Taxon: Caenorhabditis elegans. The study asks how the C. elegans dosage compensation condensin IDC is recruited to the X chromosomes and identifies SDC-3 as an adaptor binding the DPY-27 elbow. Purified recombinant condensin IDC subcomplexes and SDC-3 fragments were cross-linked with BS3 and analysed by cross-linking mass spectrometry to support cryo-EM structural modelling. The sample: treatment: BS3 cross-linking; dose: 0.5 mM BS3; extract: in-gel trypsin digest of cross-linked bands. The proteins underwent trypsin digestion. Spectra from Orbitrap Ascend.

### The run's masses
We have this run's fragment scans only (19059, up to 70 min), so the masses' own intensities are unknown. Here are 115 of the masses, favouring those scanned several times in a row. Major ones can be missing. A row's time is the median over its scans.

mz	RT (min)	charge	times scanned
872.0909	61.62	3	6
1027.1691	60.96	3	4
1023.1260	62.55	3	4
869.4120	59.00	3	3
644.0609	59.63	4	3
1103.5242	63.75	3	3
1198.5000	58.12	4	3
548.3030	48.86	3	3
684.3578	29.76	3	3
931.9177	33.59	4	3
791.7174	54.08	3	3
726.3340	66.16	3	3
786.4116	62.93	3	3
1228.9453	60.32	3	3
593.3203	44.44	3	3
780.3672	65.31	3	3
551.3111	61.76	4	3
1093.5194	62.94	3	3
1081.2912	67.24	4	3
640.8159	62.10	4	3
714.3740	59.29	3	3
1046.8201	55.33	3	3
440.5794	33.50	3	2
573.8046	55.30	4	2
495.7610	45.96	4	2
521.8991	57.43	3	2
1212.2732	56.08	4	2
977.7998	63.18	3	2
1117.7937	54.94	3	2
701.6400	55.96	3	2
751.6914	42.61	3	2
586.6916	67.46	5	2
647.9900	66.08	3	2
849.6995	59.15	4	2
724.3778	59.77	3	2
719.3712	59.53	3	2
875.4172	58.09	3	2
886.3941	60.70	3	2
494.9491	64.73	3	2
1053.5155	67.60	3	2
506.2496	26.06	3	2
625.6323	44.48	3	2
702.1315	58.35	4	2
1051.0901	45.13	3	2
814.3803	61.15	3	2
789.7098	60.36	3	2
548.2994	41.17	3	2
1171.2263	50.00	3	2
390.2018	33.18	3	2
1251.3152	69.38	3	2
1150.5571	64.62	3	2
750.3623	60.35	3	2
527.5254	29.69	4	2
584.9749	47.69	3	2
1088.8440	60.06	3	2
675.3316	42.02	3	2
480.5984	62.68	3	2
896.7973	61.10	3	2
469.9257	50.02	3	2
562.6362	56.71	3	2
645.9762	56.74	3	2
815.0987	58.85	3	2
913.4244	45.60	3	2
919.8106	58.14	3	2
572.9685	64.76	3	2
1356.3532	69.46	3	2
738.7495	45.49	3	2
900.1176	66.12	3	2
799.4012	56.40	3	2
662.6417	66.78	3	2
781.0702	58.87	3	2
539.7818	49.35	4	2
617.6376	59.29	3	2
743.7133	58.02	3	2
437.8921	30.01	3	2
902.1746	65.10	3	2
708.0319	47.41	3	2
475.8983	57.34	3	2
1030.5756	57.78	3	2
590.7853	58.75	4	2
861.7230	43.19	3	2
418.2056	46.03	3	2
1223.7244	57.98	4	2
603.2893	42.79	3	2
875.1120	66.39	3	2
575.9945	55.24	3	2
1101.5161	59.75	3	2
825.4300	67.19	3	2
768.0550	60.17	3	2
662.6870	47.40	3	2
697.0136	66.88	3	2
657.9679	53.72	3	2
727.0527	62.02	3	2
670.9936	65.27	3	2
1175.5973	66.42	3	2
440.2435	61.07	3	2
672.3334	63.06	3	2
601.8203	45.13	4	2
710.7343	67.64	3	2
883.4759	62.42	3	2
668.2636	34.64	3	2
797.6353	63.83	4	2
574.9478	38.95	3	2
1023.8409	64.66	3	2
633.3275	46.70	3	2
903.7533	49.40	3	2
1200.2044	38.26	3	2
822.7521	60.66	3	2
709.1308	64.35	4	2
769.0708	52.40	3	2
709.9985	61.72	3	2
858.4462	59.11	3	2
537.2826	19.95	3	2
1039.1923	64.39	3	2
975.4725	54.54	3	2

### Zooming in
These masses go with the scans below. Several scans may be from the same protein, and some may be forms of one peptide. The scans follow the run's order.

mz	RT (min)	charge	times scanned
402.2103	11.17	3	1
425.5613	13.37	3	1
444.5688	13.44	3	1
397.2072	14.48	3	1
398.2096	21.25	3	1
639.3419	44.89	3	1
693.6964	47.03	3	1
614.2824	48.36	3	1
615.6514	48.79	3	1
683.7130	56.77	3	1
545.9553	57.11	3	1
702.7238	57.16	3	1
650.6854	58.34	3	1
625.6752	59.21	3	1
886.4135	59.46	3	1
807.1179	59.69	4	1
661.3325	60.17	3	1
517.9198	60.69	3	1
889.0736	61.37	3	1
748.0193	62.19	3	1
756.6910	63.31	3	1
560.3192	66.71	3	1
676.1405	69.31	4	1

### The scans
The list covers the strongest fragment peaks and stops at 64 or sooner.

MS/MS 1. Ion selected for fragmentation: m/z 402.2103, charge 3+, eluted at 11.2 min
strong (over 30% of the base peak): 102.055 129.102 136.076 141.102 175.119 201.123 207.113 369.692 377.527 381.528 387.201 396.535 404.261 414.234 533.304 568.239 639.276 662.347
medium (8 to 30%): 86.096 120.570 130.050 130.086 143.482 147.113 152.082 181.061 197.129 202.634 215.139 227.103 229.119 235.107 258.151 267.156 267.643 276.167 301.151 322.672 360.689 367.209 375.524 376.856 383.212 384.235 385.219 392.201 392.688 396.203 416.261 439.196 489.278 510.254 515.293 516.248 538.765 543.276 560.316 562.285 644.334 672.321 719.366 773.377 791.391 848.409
Matched peaks: 147.113 y1 +K | 404.261 y3 +TR | 202.634 y3++ | 533.304 y4 +E | 267.156 y4++ | 662.347 y5 +E | 791.391 y6 +E | 396.203 y6++ | 538.765 y8++ +D(cam)L | 301.151 b2 +KD(cam) | 414.234 b3 +L | 543.276 b4 +E | 672.321 b5 +E | 129.102 y1-H2O | 130.086 y1-NH3 | 515.293 y4-H2O | 258.151 y4-H2O++ | 644.334 y5-H2O | 322.672 y5-H2O++ | 773.377 y6-H2O | 396.535 precursor-NH3+++ | 387.201 int ETR | 86.096 L/I immonium | 102.055 E immonium
Call: KD(cam)LEEETRK
Probability: 0.35
Could also be: K(cam)DLEEETRK (0.30); (cam)-KDLEEETRK (0.10)
Positional isomers that this scan does not fully resolve.
Source protein: Condensin complex subunit capg-1 (capg-1, G5EFJ4), if the peptide is right

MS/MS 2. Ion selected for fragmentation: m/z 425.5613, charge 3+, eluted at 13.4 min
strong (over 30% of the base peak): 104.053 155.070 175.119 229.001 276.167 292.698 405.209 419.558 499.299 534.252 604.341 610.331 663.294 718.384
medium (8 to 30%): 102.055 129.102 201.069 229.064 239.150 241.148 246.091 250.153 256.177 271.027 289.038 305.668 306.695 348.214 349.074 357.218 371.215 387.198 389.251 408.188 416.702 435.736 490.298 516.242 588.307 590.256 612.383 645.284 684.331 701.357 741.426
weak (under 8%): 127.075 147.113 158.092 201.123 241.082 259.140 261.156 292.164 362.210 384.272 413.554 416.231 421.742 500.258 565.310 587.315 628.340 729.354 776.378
Matched peaks: 175.119 y1 +R | 276.167 y2 +T | 405.209 y3 +E | 534.252 y4 +E | 663.294 y5 +E | 776.378 y6 +L | 588.307 y9++ +RKD | 256.177 b2 +VR | 384.272 b3 +K | 499.299 b4 +D | 250.153 b4++ | 612.383 b5 +L | 306.695 b5++ | 741.426 b6 +E | 371.215 b6++ | 435.736 b7++ +E | 500.258 b8++ +E | 158.092 y1-NH3 | 259.140 y2-NH3 | 387.198 y3-H2O | 516.242 y4-H2O | 645.284 y5-H2O | 239.150 b2-NH3 | 241.148 b4-H2O++ | 362.210 b6-H2O++ | 419.558 precursor-H2O+++ | 102.055 E immonium
Call: VRKDLEEETR
Probability: 0.99
Could also be: n/a
Source protein: Condensin complex subunit capg-1 (capg-1, G5EFJ4)

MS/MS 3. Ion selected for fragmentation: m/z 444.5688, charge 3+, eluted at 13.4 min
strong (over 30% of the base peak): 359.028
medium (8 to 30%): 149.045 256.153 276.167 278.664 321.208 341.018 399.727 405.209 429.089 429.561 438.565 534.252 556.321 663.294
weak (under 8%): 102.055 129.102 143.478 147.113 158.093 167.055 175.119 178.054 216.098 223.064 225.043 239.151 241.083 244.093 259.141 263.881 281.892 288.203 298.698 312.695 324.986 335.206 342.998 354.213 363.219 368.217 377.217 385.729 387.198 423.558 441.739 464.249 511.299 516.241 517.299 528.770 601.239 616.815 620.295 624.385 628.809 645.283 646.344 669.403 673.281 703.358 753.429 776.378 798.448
Matched peaks: 175.119 y1 +R | 276.167 y2 +T | 405.209 y3 +E | 534.252 y4 +E | 663.294 y5 +E | 776.378 y6 +L | 616.815 y9++ +RK(cam)D | 556.321 b4 | 278.664 b4++ | 669.403 b5 +L | 335.206 b5++ | 798.448 b6 +E | 399.727 b6++ | 464.249 b7++ +E | 528.770 b8++ +E | 158.093 y1-NH3 | 259.141 y2-NH3 | 387.198 y3-H2O | 516.241 y4-H2O | 645.283 y5-H2O | 239.151 b2-NH3 | 438.565 precursor-H2O+++ | 102.055 E immonium
Call: VRK(cam)DLEEETR
Probability: 0.40
Could also be: VRKD(cam)LEEETR (0.15); (cam)-VRKDLEEETR (0.15)
Positional isomers that this scan does not fully resolve.
Source protein: Condensin complex subunit capg-1 (capg-1, G5EFJ4), if the peptide is right

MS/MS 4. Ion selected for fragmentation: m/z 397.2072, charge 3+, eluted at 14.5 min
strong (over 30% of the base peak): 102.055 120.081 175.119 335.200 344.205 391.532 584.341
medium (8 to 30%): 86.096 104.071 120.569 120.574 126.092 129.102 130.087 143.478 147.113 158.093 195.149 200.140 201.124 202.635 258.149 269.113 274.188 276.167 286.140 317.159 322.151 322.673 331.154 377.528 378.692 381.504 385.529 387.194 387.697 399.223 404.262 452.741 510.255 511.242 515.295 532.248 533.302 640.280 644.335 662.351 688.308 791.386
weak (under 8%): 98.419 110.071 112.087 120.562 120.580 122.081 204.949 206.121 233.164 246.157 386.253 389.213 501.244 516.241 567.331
Matched peaks: 147.113 y1 +K | 404.262 y3 +TR | 202.635 y3++ | 533.302 y4 +E | 662.351 y5 +E | 791.386 y6 +E | 452.741 y7++ +L | 510.255 y8++ +D | 286.140 b2 +(ac)-KD | 399.223 b3 +L | 129.102 y1-H2O | 130.087 y1-NH3 | 386.253 y3-H2O | 515.295 y4-H2O | 644.335 y5-H2O | 322.673 y5-H2O++ | 387.194 y6-H2O++ | 501.244 y8-H2O++ | 269.113 b2-NH3 | 511.242 b4-NH3 | 640.280 b5-NH3 | 391.532 precursor-NH3+++ | 516.241 int EETR | 86.096 L/I immonium | 102.055 E immonium | 112.087 R-NH3 immonium
Call: (ac)-KDLEEETRK
Probability: 0.85
Could also be: n/a
Source protein: Condensin complex subunit capg-1 (capg-1, G5EFJ4)

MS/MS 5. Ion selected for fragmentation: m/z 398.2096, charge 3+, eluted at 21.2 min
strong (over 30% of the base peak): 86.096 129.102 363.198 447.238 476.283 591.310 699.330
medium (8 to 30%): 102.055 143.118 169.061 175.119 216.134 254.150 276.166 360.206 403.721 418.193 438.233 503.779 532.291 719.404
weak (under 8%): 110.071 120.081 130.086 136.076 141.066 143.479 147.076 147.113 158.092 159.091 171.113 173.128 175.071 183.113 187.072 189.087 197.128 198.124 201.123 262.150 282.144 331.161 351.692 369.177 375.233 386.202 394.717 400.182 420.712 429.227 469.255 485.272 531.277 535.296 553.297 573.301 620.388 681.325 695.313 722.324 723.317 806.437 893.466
Matched peaks: 175.119 y1 +R | 276.166 y2 +T | 363.198 y3 +S | 476.283 y4 +L | 591.310 y5 +D | 719.404 y6 +K | 360.206 y6++ | 806.437 y7 +S | 403.721 y7++ | 893.466 y8 +S | 447.238 y8++ | 503.779 y9++ +I | 532.291 y10++ +G | 187.072 b2 +EG | 158.092 y1-NH3 | 573.301 y5-H2O | 351.692 y6-NH3++ | 394.717 y7-H2O++ | 438.233 y8-H2O++ | 169.061 b2-H2O | 282.144 b3-H2O | 369.177 b4-H2O | 699.330 b7-H2O | 102.055 a1 | 143.118 int GI-CO | 147.076 int SS-CO | 171.113 int GI | 173.128 int IS-CO | 175.071 int SS | 183.113 int IS-H2O | 189.087 int ST | 198.124 int SK-H2O | 201.123 int IS | 216.134 int SK | 331.161 int SKD | 418.193 int SSKD | 86.096 L/I immonium
Call: EGISSKDLSTR
Probability: 0.99
Could also be: n/a
Source protein: Condensin complex subunit capg-1 (capg-1, G5EFJ4)

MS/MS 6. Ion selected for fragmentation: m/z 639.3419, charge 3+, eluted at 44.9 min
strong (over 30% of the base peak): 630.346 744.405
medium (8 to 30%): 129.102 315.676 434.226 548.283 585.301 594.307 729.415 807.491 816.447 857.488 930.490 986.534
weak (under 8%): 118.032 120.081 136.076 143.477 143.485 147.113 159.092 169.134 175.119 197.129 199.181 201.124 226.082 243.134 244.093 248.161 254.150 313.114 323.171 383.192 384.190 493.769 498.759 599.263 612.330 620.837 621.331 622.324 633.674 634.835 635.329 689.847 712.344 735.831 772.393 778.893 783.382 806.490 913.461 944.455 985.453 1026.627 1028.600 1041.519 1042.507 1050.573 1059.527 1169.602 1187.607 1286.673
Matched peaks: 147.113 y1 +K | 248.161 y2 +T | 434.226 y4 +GE | 630.346 y6 +PV | 315.676 y6++ | 729.415 y7 +V | 816.447 y8 +S | 930.490 y9 +N | 1059.527 y10 +E | 548.283 b5 | 323.171 b6++ +P | 744.405 b7 +V | 857.488 b8 +I | 986.534 b9 +E | 493.769 b9++ | 1187.607 b11 +NS | 594.307 b11++ | 1286.673 b12 +V | 129.102 y1-H2O | 612.330 y6-H2O | 913.461 y9-NH3 | 1041.519 y10-H2O | 1042.507 y10-NH3 | 384.190 b4-NH3 | 1169.602 b11-H2O | 585.301 b11-H2O++ | 634.835 b12-H2O++ | 635.329 b12-NH3++ | 169.134 int PV-CO | 197.129 int PV | 226.082 int EN-H2O | 243.134 int IE | 244.093 int EN | 254.150 int PVG | 383.192 int PVGE | 120.081 F immonium
Call: KSGQFPVIENSVPVGETK
Probability: 0.99
Could also be: n/a
Source protein: Condensin complex subunit capg-1 (capg-1, G5EFJ4)

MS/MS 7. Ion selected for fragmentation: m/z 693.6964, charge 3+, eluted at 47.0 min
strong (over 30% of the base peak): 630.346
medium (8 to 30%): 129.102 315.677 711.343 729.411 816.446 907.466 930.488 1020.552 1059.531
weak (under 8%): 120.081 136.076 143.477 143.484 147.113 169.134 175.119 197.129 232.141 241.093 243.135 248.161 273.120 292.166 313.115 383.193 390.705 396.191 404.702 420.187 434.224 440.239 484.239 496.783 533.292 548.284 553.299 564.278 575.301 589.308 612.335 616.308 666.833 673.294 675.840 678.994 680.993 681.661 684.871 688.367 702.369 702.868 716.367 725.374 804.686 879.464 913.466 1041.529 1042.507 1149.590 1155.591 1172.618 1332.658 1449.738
Relative to scan 6, this peptide measures about 163.06 Da heavier. Recurring here: that scan's y2, y4, y6, y6++, y7, y8, y9 and y10. Moved by the same mass, divided by the ion's charge: scan 6's b5 to 711.343 (b6 here), b6++ to 404.702 (b7++ here), b7 to 907.466 (b8 here), b8 to 1020.552 (b9 here), b9 to 1149.590 (b10 here).
Matched peaks: 147.113 y1 +K | 248.161 y2 +T | 434.224 y4 +GE | 533.292 y5 +V | 630.346 y6 +P | 315.677 y6++ | 729.411 y7 +V | 816.446 y8 +S | 930.488 y9 +N | 1059.531 y10 +E | 1172.618 y11 +I | 684.871 y13++ +PV | 292.166 b2 +YK | 564.278 b5 +SGQ | 711.343 b6 +F | 404.702 b7++ +P | 907.466 b8 +V | 1020.552 b9 +I | 1149.590 b10 +E | 575.301 b10++ | 675.840 b12++ +NS | 1449.738 b13 +V | 725.374 b13++ | 129.102 y1-H2O | 612.335 y6-H2O | 913.466 y9-NH3 | 1041.529 y10-H2O | 1042.507 y10-NH3 | 1155.591 y11-NH3 | 396.191 b7-NH3++ | 1332.658 b12-H2O | 666.833 b12-H2O++ | 716.367 b13-H2O++ | 169.134 int PV-CO | 197.129 int PV | 243.135 int IE | 273.120 int SGQ | 383.193 int PVGE | 420.187 int SGQF | 484.239 int PVGET | 553.299 int PVIEN | 120.081 F immonium | 136.076 Y immonium
Call: YKSGQFPVIENSVPVGETK
Probability: 0.99
Could also be: n/a
Source protein: Condensin complex subunit capg-1 (capg-1, G5EFJ4)

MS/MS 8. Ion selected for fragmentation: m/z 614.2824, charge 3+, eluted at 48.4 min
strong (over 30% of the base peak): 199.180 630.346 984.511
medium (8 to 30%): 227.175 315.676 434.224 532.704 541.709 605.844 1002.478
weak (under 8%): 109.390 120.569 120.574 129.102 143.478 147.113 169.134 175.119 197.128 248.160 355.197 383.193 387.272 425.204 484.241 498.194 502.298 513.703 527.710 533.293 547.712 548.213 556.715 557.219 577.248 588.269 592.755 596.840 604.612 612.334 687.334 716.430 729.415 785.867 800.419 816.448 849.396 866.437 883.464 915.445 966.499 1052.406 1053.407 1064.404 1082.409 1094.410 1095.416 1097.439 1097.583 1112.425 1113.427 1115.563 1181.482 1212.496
Relative to scan 6, this peptide measures about 75.18 Da lighter. Recurring here: scan 6's y1, y2, y4, y6, y6++, y7 and y8. Shifted by that mass: that scan's b11 to 1112.425 (b10 here).
Matched peaks: 147.113 y1 +K | 248.160 y2 +T | 434.224 y4 +GE | 533.293 y5 +V | 630.346 y6 +P | 315.676 y6++ | 729.415 y7 +V | 816.448 y8 +S | 1112.425 b10 | 129.102 y1-H2O | 612.334 y6-H2O | 548.213 y10-NH3++ | 1094.410 b10-H2O | 383.193 int PVGE | 484.241 int PVGET | 1113.427 b10 13C
Call: SGQFPVIENSVPVGETK with an iron(III) ion in place of three protons (+52.911 Da) (unlocalised)
Probability: 0.90
Could also be: n/a
Source protein: Condensin complex subunit capg-1 (capg-1, G5EFJ4)

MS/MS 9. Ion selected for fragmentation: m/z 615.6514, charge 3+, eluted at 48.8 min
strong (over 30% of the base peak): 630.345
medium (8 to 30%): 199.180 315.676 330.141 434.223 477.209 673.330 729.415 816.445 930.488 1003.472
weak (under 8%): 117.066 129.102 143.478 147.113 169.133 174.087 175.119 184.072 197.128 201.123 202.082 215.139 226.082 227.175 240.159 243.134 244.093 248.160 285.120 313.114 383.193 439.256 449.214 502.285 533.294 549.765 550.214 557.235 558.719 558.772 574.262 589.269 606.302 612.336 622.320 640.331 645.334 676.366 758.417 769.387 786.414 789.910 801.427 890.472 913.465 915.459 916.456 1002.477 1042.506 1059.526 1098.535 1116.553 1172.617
Relative to scan 8, the neutral mass is about 4.11 Da heavier. Shared peaks include that scan's y1, y2, y4, y5, y6, y6++, y7 and y8.
Matched peaks: 147.113 y1 +K | 248.160 y2 +T | 434.223 y4 +GE | 533.294 y5 +V | 630.345 y6 +P | 315.676 y6++ | 729.415 y7 +V | 816.445 y8 +S | 930.488 y9 +N | 1059.526 y10 +E | 1172.617 y11 +I | 202.082 b2 +(cam)-SG | 330.141 b3 +Q | 477.209 b4 +F | 574.262 b5 +P | 673.330 b6 +V | 786.414 b7 +I | 915.459 b8 +E | 129.102 y1-H2O | 612.336 y6-H2O | 913.465 y9-NH3 | 1042.506 y10-NH3 | 184.072 b2-H2O | 313.114 b3-NH3 | 557.235 b5-NH3 | 769.387 b7-NH3 | 117.066 a1 | 174.087 a2 | 449.214 a4 | 645.334 a6 | 758.417 a7 | 169.133 int PV-CO | 197.128 int PV | 215.139 int IE-CO | 226.082 int EN-H2O | 243.134 int IE | 244.093 int EN | 383.193 int PVGE | 439.256 int PVIE | 640.331 int PVIENS | 916.456 b8 13C
Call: (cam)-SGQFPVIENSVPVGETK
Probability: 0.75
Could also be: n/a
Source protein: Condensin complex subunit capg-1 (capg-1, G5EFJ4), if the peptide is right

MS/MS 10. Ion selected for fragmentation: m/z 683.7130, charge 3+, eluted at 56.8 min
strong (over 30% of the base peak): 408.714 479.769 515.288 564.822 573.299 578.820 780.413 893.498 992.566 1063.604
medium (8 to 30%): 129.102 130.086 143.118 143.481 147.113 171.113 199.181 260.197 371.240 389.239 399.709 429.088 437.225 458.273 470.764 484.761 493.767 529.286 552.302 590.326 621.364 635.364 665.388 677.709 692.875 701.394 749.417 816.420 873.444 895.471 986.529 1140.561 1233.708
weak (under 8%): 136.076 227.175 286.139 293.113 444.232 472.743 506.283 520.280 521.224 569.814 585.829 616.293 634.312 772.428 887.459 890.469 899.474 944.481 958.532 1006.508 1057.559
Matched peaks: 147.113 y1 +K | 260.197 y2 +L | 389.239 y3 +E | 552.302 y4 +Y | 665.388 y5 +L | 780.413 y6 +D | 893.498 y7 +I | 992.566 y8 +V | 1063.604 y9 +A | 1233.708 y11 +GI | 371.240 b3 +RTI | 458.273 b4 +S | 573.299 b5 +D | 701.394 b6 +K | 816.420 b7 +D | 408.714 b7++ | 873.444 b8 +G | 437.225 b8++ | 986.529 b9 +I | 493.767 b9++ | 1057.559 b10 +A | 529.286 b10++ | 578.820 b11++ +V | 635.364 b12++ +I | 692.875 b13++ +D | 749.417 b14++ +L | 895.471 b16++ +YE | 129.102 y1-H2O | 130.086 y1-NH3 | 399.709 b7-H2O++ | 484.761 b9-H2O++ | 520.280 b10-H2O++ | 569.814 b11-H2O++ | 958.532 a9 | 677.709 precursor-H2O+++ | 143.118 int GI-CO | 171.113 int GI | 286.139 int DGI | 293.113 int YE | 521.224 int DLYE | 136.076 Y immonium
Call: RTISDKDGIAVIDLYELK
Probability: 0.99
Could also be: n/a
Source protein: Condensin complex subunit capg-1 (capg-1, G5EFJ4)

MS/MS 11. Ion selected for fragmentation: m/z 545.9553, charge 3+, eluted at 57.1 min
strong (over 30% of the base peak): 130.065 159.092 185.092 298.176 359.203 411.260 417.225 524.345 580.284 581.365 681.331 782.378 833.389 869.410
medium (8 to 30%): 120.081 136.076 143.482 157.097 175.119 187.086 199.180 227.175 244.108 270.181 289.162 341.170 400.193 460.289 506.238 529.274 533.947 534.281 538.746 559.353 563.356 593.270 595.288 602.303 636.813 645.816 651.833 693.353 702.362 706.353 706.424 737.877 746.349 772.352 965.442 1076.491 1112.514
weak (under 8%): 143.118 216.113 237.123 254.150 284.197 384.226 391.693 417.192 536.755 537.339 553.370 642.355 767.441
Matched peaks: 175.119 y1 +R | 289.162 y2 +N | 417.225 y3 +Q | 580.284 y4 +Y | 681.331 y5 +T | 341.170 y5++ | 782.378 y6 +T | 391.693 y6++ | 869.410 y7 +S | 1112.514 y9 +GW | 185.092 b2 +(+26)-TG | 298.176 b3 +I | 411.260 b4 +L | 524.345 b5 +L | 581.365 b6 +G | 767.441 b7 +W | 400.193 y3-NH3 | 563.356 b6-H2O | 157.097 a2 | 270.181 a3 | 553.370 a6 | 199.180 int IL-CO | 216.113 int GW-CO | 227.175 int IL | 244.108 int GW | 284.197 int GIL | 136.076 Y immonium | 159.092 W immonium
Call: (+26)-TGILLGWSTTYQNR
Probability: 0.85
Could also be: n/a
Source protein: Condensin complex subunit capg-1 (capg-1, G5EFJ4)

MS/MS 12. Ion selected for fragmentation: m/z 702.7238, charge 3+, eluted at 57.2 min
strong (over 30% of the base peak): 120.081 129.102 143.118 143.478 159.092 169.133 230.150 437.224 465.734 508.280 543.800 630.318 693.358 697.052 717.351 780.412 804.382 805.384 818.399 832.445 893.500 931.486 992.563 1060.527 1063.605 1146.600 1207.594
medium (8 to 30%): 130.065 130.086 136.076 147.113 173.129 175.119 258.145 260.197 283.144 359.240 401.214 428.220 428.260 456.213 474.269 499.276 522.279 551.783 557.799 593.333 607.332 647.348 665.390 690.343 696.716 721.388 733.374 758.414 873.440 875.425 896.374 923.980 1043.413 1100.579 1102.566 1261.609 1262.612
Matched peaks: 147.113 y1 +K | 260.197 y2 +L | 665.390 y5 +LYE | 780.412 y6 +D | 893.500 y7 +I | 992.563 y8 +V | 1063.605 y9 +A | 428.260 b3 +(cam)-RTI | 630.318 b5 +SD | 758.414 b6 +K | 873.440 b7 +D | 437.224 b7++ | 465.734 b8++ +G | 522.279 b9++ +I | 557.799 b10++ +A | 607.332 b11++ +V | 721.388 b13++ +ID | 923.980 b16++ +LYE | 129.102 y1-H2O | 130.086 y1-NH3 | 428.220 b7-H2O++ | 696.716 precursor-H2O+++ | 697.052 precursor-NH3+++ | 136.076 Y immonium
Call: (cam)-RTISDKDGIAVIDLYELK
Probability: 0.30
Could also be: n/a
Source protein: Condensin complex subunit capg-1 (capg-1, G5EFJ4), if the peptide is right

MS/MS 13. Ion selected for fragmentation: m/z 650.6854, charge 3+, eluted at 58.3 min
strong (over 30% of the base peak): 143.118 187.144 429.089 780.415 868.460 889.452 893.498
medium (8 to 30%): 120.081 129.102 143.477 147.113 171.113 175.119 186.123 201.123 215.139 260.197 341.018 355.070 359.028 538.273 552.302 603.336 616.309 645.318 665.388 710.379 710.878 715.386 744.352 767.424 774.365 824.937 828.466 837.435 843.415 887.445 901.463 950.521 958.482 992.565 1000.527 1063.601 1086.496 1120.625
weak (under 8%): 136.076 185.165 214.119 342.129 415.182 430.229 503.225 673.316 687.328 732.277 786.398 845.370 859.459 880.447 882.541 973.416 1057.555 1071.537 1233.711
Matched peaks: 147.113 y1 +K | 260.197 y2 +L | 552.302 y4 +YE | 665.388 y5 +L | 780.415 y6 +D | 893.498 y7 +I | 992.565 y8 +V | 1063.601 y9 +A | 1233.711 y11 +GI | 767.424 y13++ +K(cam)D | 824.937 y14++ +D | 868.460 y15++ +S | 215.139 b2 +TI | 774.365 b7 | 887.445 b8 +I | 958.482 b9 +A | 1057.555 b10 +V | 129.102 y1-H2O | 859.459 y15-H2O++ | 187.144 a2 | 143.118 int GI-CO | 171.113 int GI | 201.123 int IS | 136.076 Y immonium
Call: TISDK(cam)DGIAVIDLYELK
Probability: 0.50
Could also be: TISDKD(cam)GIAVIDLYELK (0.20)
Positional isomers that this scan does not fully resolve.
Source protein: Condensin complex subunit capg-1 (capg-1, G5EFJ4), if the peptide is right

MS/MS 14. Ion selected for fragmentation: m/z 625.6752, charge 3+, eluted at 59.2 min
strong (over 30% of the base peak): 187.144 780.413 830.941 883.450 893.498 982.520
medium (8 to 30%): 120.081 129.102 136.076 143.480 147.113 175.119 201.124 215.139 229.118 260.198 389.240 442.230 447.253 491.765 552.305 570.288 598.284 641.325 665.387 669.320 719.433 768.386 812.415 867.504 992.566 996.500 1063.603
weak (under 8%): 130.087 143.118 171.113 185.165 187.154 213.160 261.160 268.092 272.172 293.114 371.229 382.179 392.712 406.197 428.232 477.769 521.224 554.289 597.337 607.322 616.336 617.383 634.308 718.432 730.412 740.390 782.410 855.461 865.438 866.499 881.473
Matched peaks: 147.113 y1 +K | 260.198 y2 +L | 389.240 y3 +E | 552.305 y4 +Y | 665.387 y5 +L | 780.413 y6 +D | 893.498 y7 +I | 447.253 y7++ | 992.566 y8 +V | 1063.603 y9 +A | 830.941 y15++ | 215.139 b2 +TI | 812.415 b8 | 883.450 b9 +A | 442.230 b9++ | 982.520 b10 +V | 491.765 b10++ | 129.102 y1-H2O | 130.087 y1-NH3 | 371.229 y3-H2O | 730.412 y13-NH3++ | 865.438 b9-H2O | 187.144 a2 | 855.461 a9 | 143.118 int GI-CO | 171.113 int GI | 185.165 int VI-CO | 201.124 int ID-CO | 213.160 int VI | 229.118 int ID | 293.114 int YE | 406.197 int LYE | 521.224 int DLYE | 136.076 Y immonium
Call: TIS(-h2o)DKDGIAVIDLYELK
Probability: 0.35
Could also be: TISD(-h2o)KDGIAVIDLYELK (0.25); TISDKD(-h2o)GIAVIDLYELK (0.25)
Positional isomers that this scan does not fully resolve.
Source protein: Condensin complex subunit capg-1 (capg-1, G5EFJ4)

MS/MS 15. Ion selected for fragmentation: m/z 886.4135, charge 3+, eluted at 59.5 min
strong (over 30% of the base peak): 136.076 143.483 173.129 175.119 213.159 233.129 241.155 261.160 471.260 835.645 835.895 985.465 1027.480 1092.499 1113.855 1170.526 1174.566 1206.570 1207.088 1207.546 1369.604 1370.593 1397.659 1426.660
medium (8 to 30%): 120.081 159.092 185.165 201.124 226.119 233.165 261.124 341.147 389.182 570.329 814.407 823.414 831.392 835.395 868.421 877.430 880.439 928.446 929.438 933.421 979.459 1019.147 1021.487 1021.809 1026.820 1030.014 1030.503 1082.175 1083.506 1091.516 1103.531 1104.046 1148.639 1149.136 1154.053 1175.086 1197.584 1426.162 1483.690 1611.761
Matched peaks: 175.119 y1 +R | 814.407 y7 | 929.438 y8 +D | 1092.499 y9 +Y | 1207.546 y10 +D | 1370.593 y11 +Y | 1483.690 y12 +I | 1611.761 y14 +GA | 213.159 b2 +VL | 933.421 b8 | 1103.531 b10 +IG | 1174.566 b11 +A | 1083.506 y19-H2O++ | 185.165 a2 | 136.076 Y immonium
Call: VLC(cam)TEC(cam)IGIGAIYDYDQAEN(-nh3)TLR
Probability: 0.25
Could also be: VLC(cam)TEC(cam)IGIGAIYDYDQ(-nh3)AENTLR (0.15)
Positional isomers that this scan does not fully resolve.
Source protein: Condensin complex subunit capg-1 (capg-1, G5EFJ4), if the peptide is right

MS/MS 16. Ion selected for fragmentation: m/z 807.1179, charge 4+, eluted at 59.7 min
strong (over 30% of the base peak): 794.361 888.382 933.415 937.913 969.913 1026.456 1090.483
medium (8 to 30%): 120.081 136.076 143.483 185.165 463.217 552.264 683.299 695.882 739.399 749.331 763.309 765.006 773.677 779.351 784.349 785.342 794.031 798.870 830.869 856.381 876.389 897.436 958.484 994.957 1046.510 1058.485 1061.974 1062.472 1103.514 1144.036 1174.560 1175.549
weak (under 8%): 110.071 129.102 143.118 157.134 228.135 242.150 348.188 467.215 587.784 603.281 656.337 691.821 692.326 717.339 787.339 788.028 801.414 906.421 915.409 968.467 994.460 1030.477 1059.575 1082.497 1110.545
Matched peaks: 691.821 y11++ | 749.331 y12++ +D | 830.869 y13++ +Y | 888.382 y14++ +D | 969.913 y15++ +Y | 1026.456 y16++ +I | 1061.974 y17++ +A | 1090.483 y18++ +G | 603.281 b5 | 763.309 b6 +C(cam) | 876.389 b7 +I | 933.415 b8 +G | 1046.510 b9 +I | 1103.514 b10 +G | 1174.560 b11 +A | 129.102 y1-H2O | 717.339 y12-CH4SO++ | 798.870 y13-CH4SO++ | 856.381 y14-CH4SO++ | 937.913 y15-CH4SO++ | 994.460 y16-CH4SO++ | 1058.485 y18-CH4SO++ | 915.409 b8-H2O | 185.165 a2 | 228.135 int GIG | 242.150 int IGA | 463.217 int AIYD | 136.076 Y immonium | 692.326 y11++ 13C | 994.957 y16-CH4SO++ 13C | 1062.472 y17++ 13C
Call: VLC(cam)TEC(cam)IGIGAIYDYDQAENTLREM(ox)M(ox)K
Probability: 0.90
Could also be: n/a
Source protein: Condensin complex subunit capg-1 (capg-1, G5EFJ4)

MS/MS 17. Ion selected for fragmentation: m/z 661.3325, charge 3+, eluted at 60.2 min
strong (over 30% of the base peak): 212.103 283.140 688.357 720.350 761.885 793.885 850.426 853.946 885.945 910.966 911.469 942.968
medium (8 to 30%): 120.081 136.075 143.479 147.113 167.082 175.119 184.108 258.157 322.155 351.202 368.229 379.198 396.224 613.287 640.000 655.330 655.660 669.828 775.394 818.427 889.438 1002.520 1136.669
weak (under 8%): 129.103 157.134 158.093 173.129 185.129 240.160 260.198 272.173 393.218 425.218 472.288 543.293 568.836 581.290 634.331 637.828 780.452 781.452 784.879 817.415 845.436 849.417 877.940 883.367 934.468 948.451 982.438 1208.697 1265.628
Matched peaks: 175.119 y1 +R | 322.155 y2 +M(ox) | 849.417 y6 | 425.218 y6++ | 613.287 y9++ +FND | 669.828 y10++ +L | 720.350 y11++ +T | 793.885 y12++ +F | 850.426 y13++ +L | 885.945 y14++ +A | 942.968 y15++ +N | 212.103 b2 +PN | 283.140 b3 +A | 396.224 b4 +L | 543.293 b5 +F | 158.093 y1-NH3 | 258.157 y2-CH4SO | 393.218 y6-CH4SO++ | 581.290 y9-CH4SO++ | 637.828 y10-CH4SO++ | 761.885 y12-CH4SO++ | 784.879 y12-H2O++ | 818.427 y13-CH4SO++ | 853.946 y14-CH4SO++ | 910.966 y15-CH4SO++ | 379.198 b4-NH3 | 184.108 a2 | 368.229 a4 | 640.000 precursor-CH4SO+++ | 655.330 precursor-H2O+++ | 655.660 precursor-NH3+++ | 157.134 int AL-CO | 185.129 int AL | 120.081 F immonium | 911.469 y15-CH4SO++ 13C
Call: PNALFTLFNDRIEEM(ox)R
Probability: 0.99
Could also be: n/a
Source protein: Condensin complex subunit capg-1 (capg-1, G5EFJ4)

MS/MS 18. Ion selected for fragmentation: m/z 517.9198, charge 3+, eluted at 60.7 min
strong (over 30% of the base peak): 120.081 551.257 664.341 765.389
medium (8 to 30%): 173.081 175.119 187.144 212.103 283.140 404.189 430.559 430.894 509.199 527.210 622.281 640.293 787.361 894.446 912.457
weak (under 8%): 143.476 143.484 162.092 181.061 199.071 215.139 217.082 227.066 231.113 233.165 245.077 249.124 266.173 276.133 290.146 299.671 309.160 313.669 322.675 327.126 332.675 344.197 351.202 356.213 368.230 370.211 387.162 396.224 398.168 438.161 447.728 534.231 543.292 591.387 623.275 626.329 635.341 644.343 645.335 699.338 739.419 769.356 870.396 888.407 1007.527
Matched peaks: 175.119 y1 +R | 290.146 y2 +D | 404.189 y3 +N | 551.257 y4 +F | 276.133 y4++ | 664.341 y5 +L | 332.675 y5++ | 765.389 y6 +T | 912.457 y7 +F | 245.077 b2 +ED | 527.210 b5 +PNA | 640.293 b6 +L | 787.361 b7 +F | 888.407 b8 +T | 387.162 y3-NH3 | 534.231 y4-NH3 | 894.446 y7-H2O | 447.728 y7-H2O++ | 1007.527 y8-H2O | 645.335 y11-H2O++ | 227.066 b2-H2O | 438.161 b4-H2O | 509.199 b5-H2O | 622.281 b6-H2O | 769.356 b7-H2O | 870.396 b8-H2O | 217.082 a2 | 187.144 int TL-CO | 212.103 int PN | 215.139 int TL | 231.113 int FT-H2O | 249.124 int FT | 283.140 int PNA | 396.224 int PNAL | 398.168 int DPNA | 543.292 int PNALF | 644.343 int PNALFT | 120.081 F immonium
Call: EDPNALFTLFNDR
Probability: 0.99
Could also be: n/a
Source protein: Condensin complex subunit capg-1 (capg-1, G5EFJ4)

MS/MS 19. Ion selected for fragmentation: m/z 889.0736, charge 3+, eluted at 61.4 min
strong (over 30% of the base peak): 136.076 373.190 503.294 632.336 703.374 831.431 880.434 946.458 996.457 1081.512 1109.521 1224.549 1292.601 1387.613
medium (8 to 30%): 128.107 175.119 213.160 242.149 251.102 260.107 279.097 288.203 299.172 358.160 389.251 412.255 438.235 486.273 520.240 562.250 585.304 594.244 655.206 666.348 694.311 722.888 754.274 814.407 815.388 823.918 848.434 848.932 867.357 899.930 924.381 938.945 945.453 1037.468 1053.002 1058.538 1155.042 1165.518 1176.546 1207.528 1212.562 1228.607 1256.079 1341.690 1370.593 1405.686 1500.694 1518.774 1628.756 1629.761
Matched peaks: 175.119 y1 +R | 288.203 y2 +L | 389.251 y3 +T | 503.294 y4 +N | 632.336 y5 +E | 703.374 y6 +A | 831.431 y7 +Q | 946.458 y8 +D | 1109.521 y9 +Y | 1224.549 y10 +D | 1387.613 y11 +Y | 694.311 y11++ | 1500.694 y12 +I | 1628.756 y14 +GA | 899.930 y16++ +GI | 213.160 b2 +VL | 594.244 b5 +C(triox)TE | 754.274 b6 +C(cam) | 867.357 b7 +I | 924.381 b8 +G | 1037.468 b9 +I | 1165.518 b11 +GA | 814.407 y7-NH3 | 1207.528 y10-NH3 | 1370.593 y11-NH3 | 242.149 int IGA | 251.102 int YD-CO | 279.097 int YD | 299.172 int GIGA | 136.076 Y immonium | 1629.761 y14 13C
Call: VLC(triox)TEC(cam)IGIGAIYDYDQAENTLR
Probability: 0.85
Could also be: n/a
Source protein: Condensin complex subunit capg-1 (capg-1, G5EFJ4)

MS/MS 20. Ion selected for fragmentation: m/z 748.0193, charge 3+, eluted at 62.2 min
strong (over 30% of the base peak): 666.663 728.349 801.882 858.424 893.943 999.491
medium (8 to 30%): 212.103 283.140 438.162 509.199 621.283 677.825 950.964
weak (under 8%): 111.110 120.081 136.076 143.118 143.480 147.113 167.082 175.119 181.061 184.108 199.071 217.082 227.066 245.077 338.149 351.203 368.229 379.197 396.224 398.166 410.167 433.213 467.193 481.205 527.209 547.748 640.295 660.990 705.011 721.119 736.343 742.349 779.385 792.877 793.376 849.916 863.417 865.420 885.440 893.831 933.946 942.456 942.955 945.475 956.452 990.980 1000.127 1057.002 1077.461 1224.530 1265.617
Against scan 18, this peptide measures about 690.30 Da heavier. Shared peaks include that scan's b2, b5, b6 and y1. Moved by the same mass, divided by the ion's charge: that scan's y4++ to 621.283 (y9++ here), y5++ to 677.825 (y10++ here).
Matched peaks: 175.119 y1 +R | 338.149 y2 +M(diox) | 467.193 y3 +E | 865.420 y6 +RIE | 433.213 y6++ | 547.748 y8++ +ND | 621.283 y9++ +F | 677.825 y10++ +L | 728.349 y11++ +T | 801.882 y12++ +F | 858.424 y13++ +L | 893.943 y14++ +A | 950.964 y15++ +N | 999.491 y16++ +P | 666.663 y16+++ | 1057.002 y17++ +D | 245.077 b2 +ED | 527.209 b5 +PNA | 640.295 b6 +L | 1077.461 y8-NH3 | 1224.530 y9-NH3 | 792.877 y12-H2O++ | 793.376 y12-NH3++ | 849.916 y13-NH3++ | 942.456 y15-NH3++ | 990.980 y16-NH3++ | 227.066 b2-H2O | 438.162 b4-H2O | 509.199 b5-H2O | 217.082 a2 | 742.349 precursor-NH3+++ | 184.108 int PN-CO | 212.103 int PN | 283.140 int PNA | 396.224 int PNAL | 398.166 int DPNA | 120.081 F immonium | 942.955 y15-NH3++ 13C
Call: EDPNALFTLFNDRIEEM(diox)R
Probability: 0.90
Could also be: n/a
Source protein: Condensin complex subunit capg-1 (capg-1, G5EFJ4)

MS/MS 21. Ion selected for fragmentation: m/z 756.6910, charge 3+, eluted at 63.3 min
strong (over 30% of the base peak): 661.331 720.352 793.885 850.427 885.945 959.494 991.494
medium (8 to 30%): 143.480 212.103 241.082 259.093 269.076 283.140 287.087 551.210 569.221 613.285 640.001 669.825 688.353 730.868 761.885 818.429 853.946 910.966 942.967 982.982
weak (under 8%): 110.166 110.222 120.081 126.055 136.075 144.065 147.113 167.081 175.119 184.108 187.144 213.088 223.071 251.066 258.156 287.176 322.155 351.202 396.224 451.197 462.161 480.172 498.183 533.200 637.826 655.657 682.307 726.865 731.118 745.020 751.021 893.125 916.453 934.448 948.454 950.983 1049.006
Relative to scan 17, this peptide measures about 286.08 Da heavier. Shared peaks include that scan's y2, y9++, y10++, y11++, y12++, y13++, y14++ and y15++. Shifted by that mass: scan 17's b2 to 498.183 (b4 here), b3 to 569.221 (b5 here), b4 to 682.307 (b6 here).
Matched peaks: 175.119 y1 +R | 322.155 y2 +M(ox) | 451.197 y3 +E | 613.285 y9++ | 669.825 y10++ +L | 720.352 y11++ +T | 793.885 y12++ +F | 850.427 y13++ +L | 885.945 y14++ +A | 942.967 y15++ +N | 991.494 y16++ +P | 661.331 y16+++ | 1049.006 y17++ +D | 287.087 b2 +(ac)-ED | 498.183 b4 +PN | 569.221 b5 +A | 682.307 b6 +L | 258.156 y2-CH4SO | 637.826 y10-CH4SO++ | 688.353 y11-CH4SO++ | 761.885 y12-CH4SO++ | 818.429 y13-CH4SO++ | 853.946 y14-CH4SO++ | 910.966 y15-CH4SO++ | 934.448 y15-NH3++ | 959.494 y16-CH4SO++ | 982.982 y16-NH3++ | 269.076 b2-H2O | 480.172 b4-H2O | 551.210 b5-H2O | 144.065 a1 | 259.093 a2 | 751.021 precursor-NH3+++ | 184.108 int PN-CO | 212.103 int PN | 213.088 int DP | 283.140 int PNA | 396.224 int PNAL | 120.081 F immonium
Call: (ac)-EDPNALFTLFNDRIEEM(ox)R
Probability: 0.85
Could also be: n/a
Source protein: Condensin complex subunit capg-1 (capg-1, G5EFJ4)

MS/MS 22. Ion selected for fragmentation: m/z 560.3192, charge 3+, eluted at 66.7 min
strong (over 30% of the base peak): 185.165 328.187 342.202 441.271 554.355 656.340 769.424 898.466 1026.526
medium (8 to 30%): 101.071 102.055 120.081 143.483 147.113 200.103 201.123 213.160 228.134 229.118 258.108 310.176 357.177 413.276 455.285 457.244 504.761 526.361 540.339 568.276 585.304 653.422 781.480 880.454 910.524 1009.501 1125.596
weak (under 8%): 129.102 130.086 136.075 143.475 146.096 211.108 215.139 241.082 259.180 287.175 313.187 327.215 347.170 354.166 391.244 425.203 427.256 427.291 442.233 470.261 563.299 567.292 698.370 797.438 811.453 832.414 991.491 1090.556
Matched peaks: 147.113 y1 +K | 310.176 y2 +Y | 457.244 y3 +F | 585.304 y4 +Q | 656.340 y5 +A | 769.424 y6 +L | 898.466 y7 +E | 1026.526 y8 +Q | 1125.596 y9 +V | 563.299 y9++ | 213.160 b2 +VI | 328.187 b3 +D | 441.271 b4 +L | 554.355 b5 +I | 653.422 b6 +V | 781.480 b7 +Q | 910.524 b8 +E | 129.102 y1-H2O | 130.086 y1-NH3 | 567.292 y4-H2O | 568.276 y4-NH3 | 880.454 y7-H2O | 1009.501 y8-NH3 | 504.761 y8-H2O++ | 185.165 a2 | 413.276 a4 | 526.361 a5 | 200.103 int AQ | 201.123 int ID-CO | 228.134 int VQ | 229.118 int ID | 258.108 int QE | 313.187 int LAQ | 342.202 int IDL | 347.170 int AQF | 357.177 int VQE | 455.285 int IDLI | 470.261 int IVQE | 101.071 Q immonium | 102.055 E immonium | 120.081 F immonium | 136.075 Y immonium
Call: VIDLIVQELAQFYK
Probability: 0.99
Could also be: n/a
Source protein: Condensin complex subunit capg-1 (capg-1, G5EFJ4)

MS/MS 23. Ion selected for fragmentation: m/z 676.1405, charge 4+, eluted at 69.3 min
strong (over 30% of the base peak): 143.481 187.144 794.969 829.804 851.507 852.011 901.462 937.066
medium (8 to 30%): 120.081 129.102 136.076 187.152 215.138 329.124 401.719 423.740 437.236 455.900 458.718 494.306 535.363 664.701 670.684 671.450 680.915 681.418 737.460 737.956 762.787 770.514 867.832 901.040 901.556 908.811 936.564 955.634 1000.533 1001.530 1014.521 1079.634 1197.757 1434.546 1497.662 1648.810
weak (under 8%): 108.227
Matched peaks: 187.144 y3++ +LLK | 671.450 y6 +LNA | 770.514 y7 +V | 955.634 y8 +K(cam) | 1197.757 y10 +EL | 680.915 y11++ +Y | 737.460 y12++ +L | 794.969 y13++ +D | 851.507 y14++ +I | 901.040 y15++ +V | 936.564 y16++ +A | 681.418 y18+++ +GI | 829.804 y22+++ | 215.138 b2 +TI | 901.462 b9 | 1000.533 b10 +V | 129.102 y1-H2O | 136.076 Y immonium | 737.956 y12++ 13C | 852.011 y14++ 13C
Call: TISDKDGIAVIDLYELK(cam)VLNALLK
Probability: 0.70
Could also be: n/a
Source protein: Condensin complex subunit capg-1 (capg-1, G5EFJ4), if the peptide is right

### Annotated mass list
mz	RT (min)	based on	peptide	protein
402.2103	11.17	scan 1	KD(cam)LEEETRK (only a guess)	capg-1, if the peptide is right
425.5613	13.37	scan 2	VRKDLEEETR	capg-1
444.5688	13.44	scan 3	VRK(cam)DLEEETR (only a guess)	capg-1, if the peptide is right
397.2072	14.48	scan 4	(ac)-KDLEEETRK	capg-1
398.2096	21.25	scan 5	EGISSKDLSTR	capg-1
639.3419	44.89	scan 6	KSGQFPVIENSVPVGETK	capg-1
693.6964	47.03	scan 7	YKSGQFPVIENSVPVGETK	capg-1
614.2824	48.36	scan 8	SGQFPVIENSVPVGETK, carrying an iron(III) ion in place of three protons (+52.911 Da) at an undetermined site	capg-1
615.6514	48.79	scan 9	(cam)-SGQFPVIENSVPVGETK (uncertain)	capg-1, if the peptide is right
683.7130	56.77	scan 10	RTISDKDGIAVIDLYELK	capg-1
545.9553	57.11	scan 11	(+26)-TGILLGWSTTYQNR	capg-1
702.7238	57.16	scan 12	(cam)-RTISDKDGIAVIDLYELK (only a guess)	capg-1, if the peptide is right
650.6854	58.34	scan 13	TISDK(cam)DGIAVIDLYELK (only a guess)	capg-1, if the peptide is right
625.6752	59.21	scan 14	TIS(-h2o)DKDGIAVIDLYELK (site uncertain)	capg-1
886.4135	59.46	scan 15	VLC(cam)TEC(cam)IGIGAIYDYDQAEN(-nh3)TLR (only a guess)	capg-1, if the peptide is right
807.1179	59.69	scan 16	VLC(cam)TEC(cam)IGIGAIYDYDQAENTLREM(ox)M(ox)K	capg-1
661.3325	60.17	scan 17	PNALFTLFNDRIEEM(ox)R	capg-1
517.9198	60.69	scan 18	EDPNALFTLFNDR	capg-1
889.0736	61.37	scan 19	VLC(triox)TEC(cam)IGIGAIYDYDQAENTLR	capg-1
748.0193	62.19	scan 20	EDPNALFTLFNDRIEEM(diox)R	capg-1
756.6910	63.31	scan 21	(ac)-EDPNALFTLFNDRIEEM(ox)R	capg-1
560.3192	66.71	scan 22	VIDLIVQELAQFYK	capg-1
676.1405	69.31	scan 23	TISDKDGIAVIDLYELK(cam)VLNALLK (uncertain)	capg-1, if the peptide is right

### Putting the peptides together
- Scans 2, 4, 5, 6, 7, 8, 10, 11, 14, 16, 17, 18, 19, 20, 21 and 22: 15 peptides of Condensin complex subunit capg-1 (capg-1, G5EFJ4). These scans cover residues 612-643, 646-675, 679-696, 704-717 and 724-761 of its 1153 residues. Scans 1, 3, 9, 12, 13, 15 and 23 may belong here too.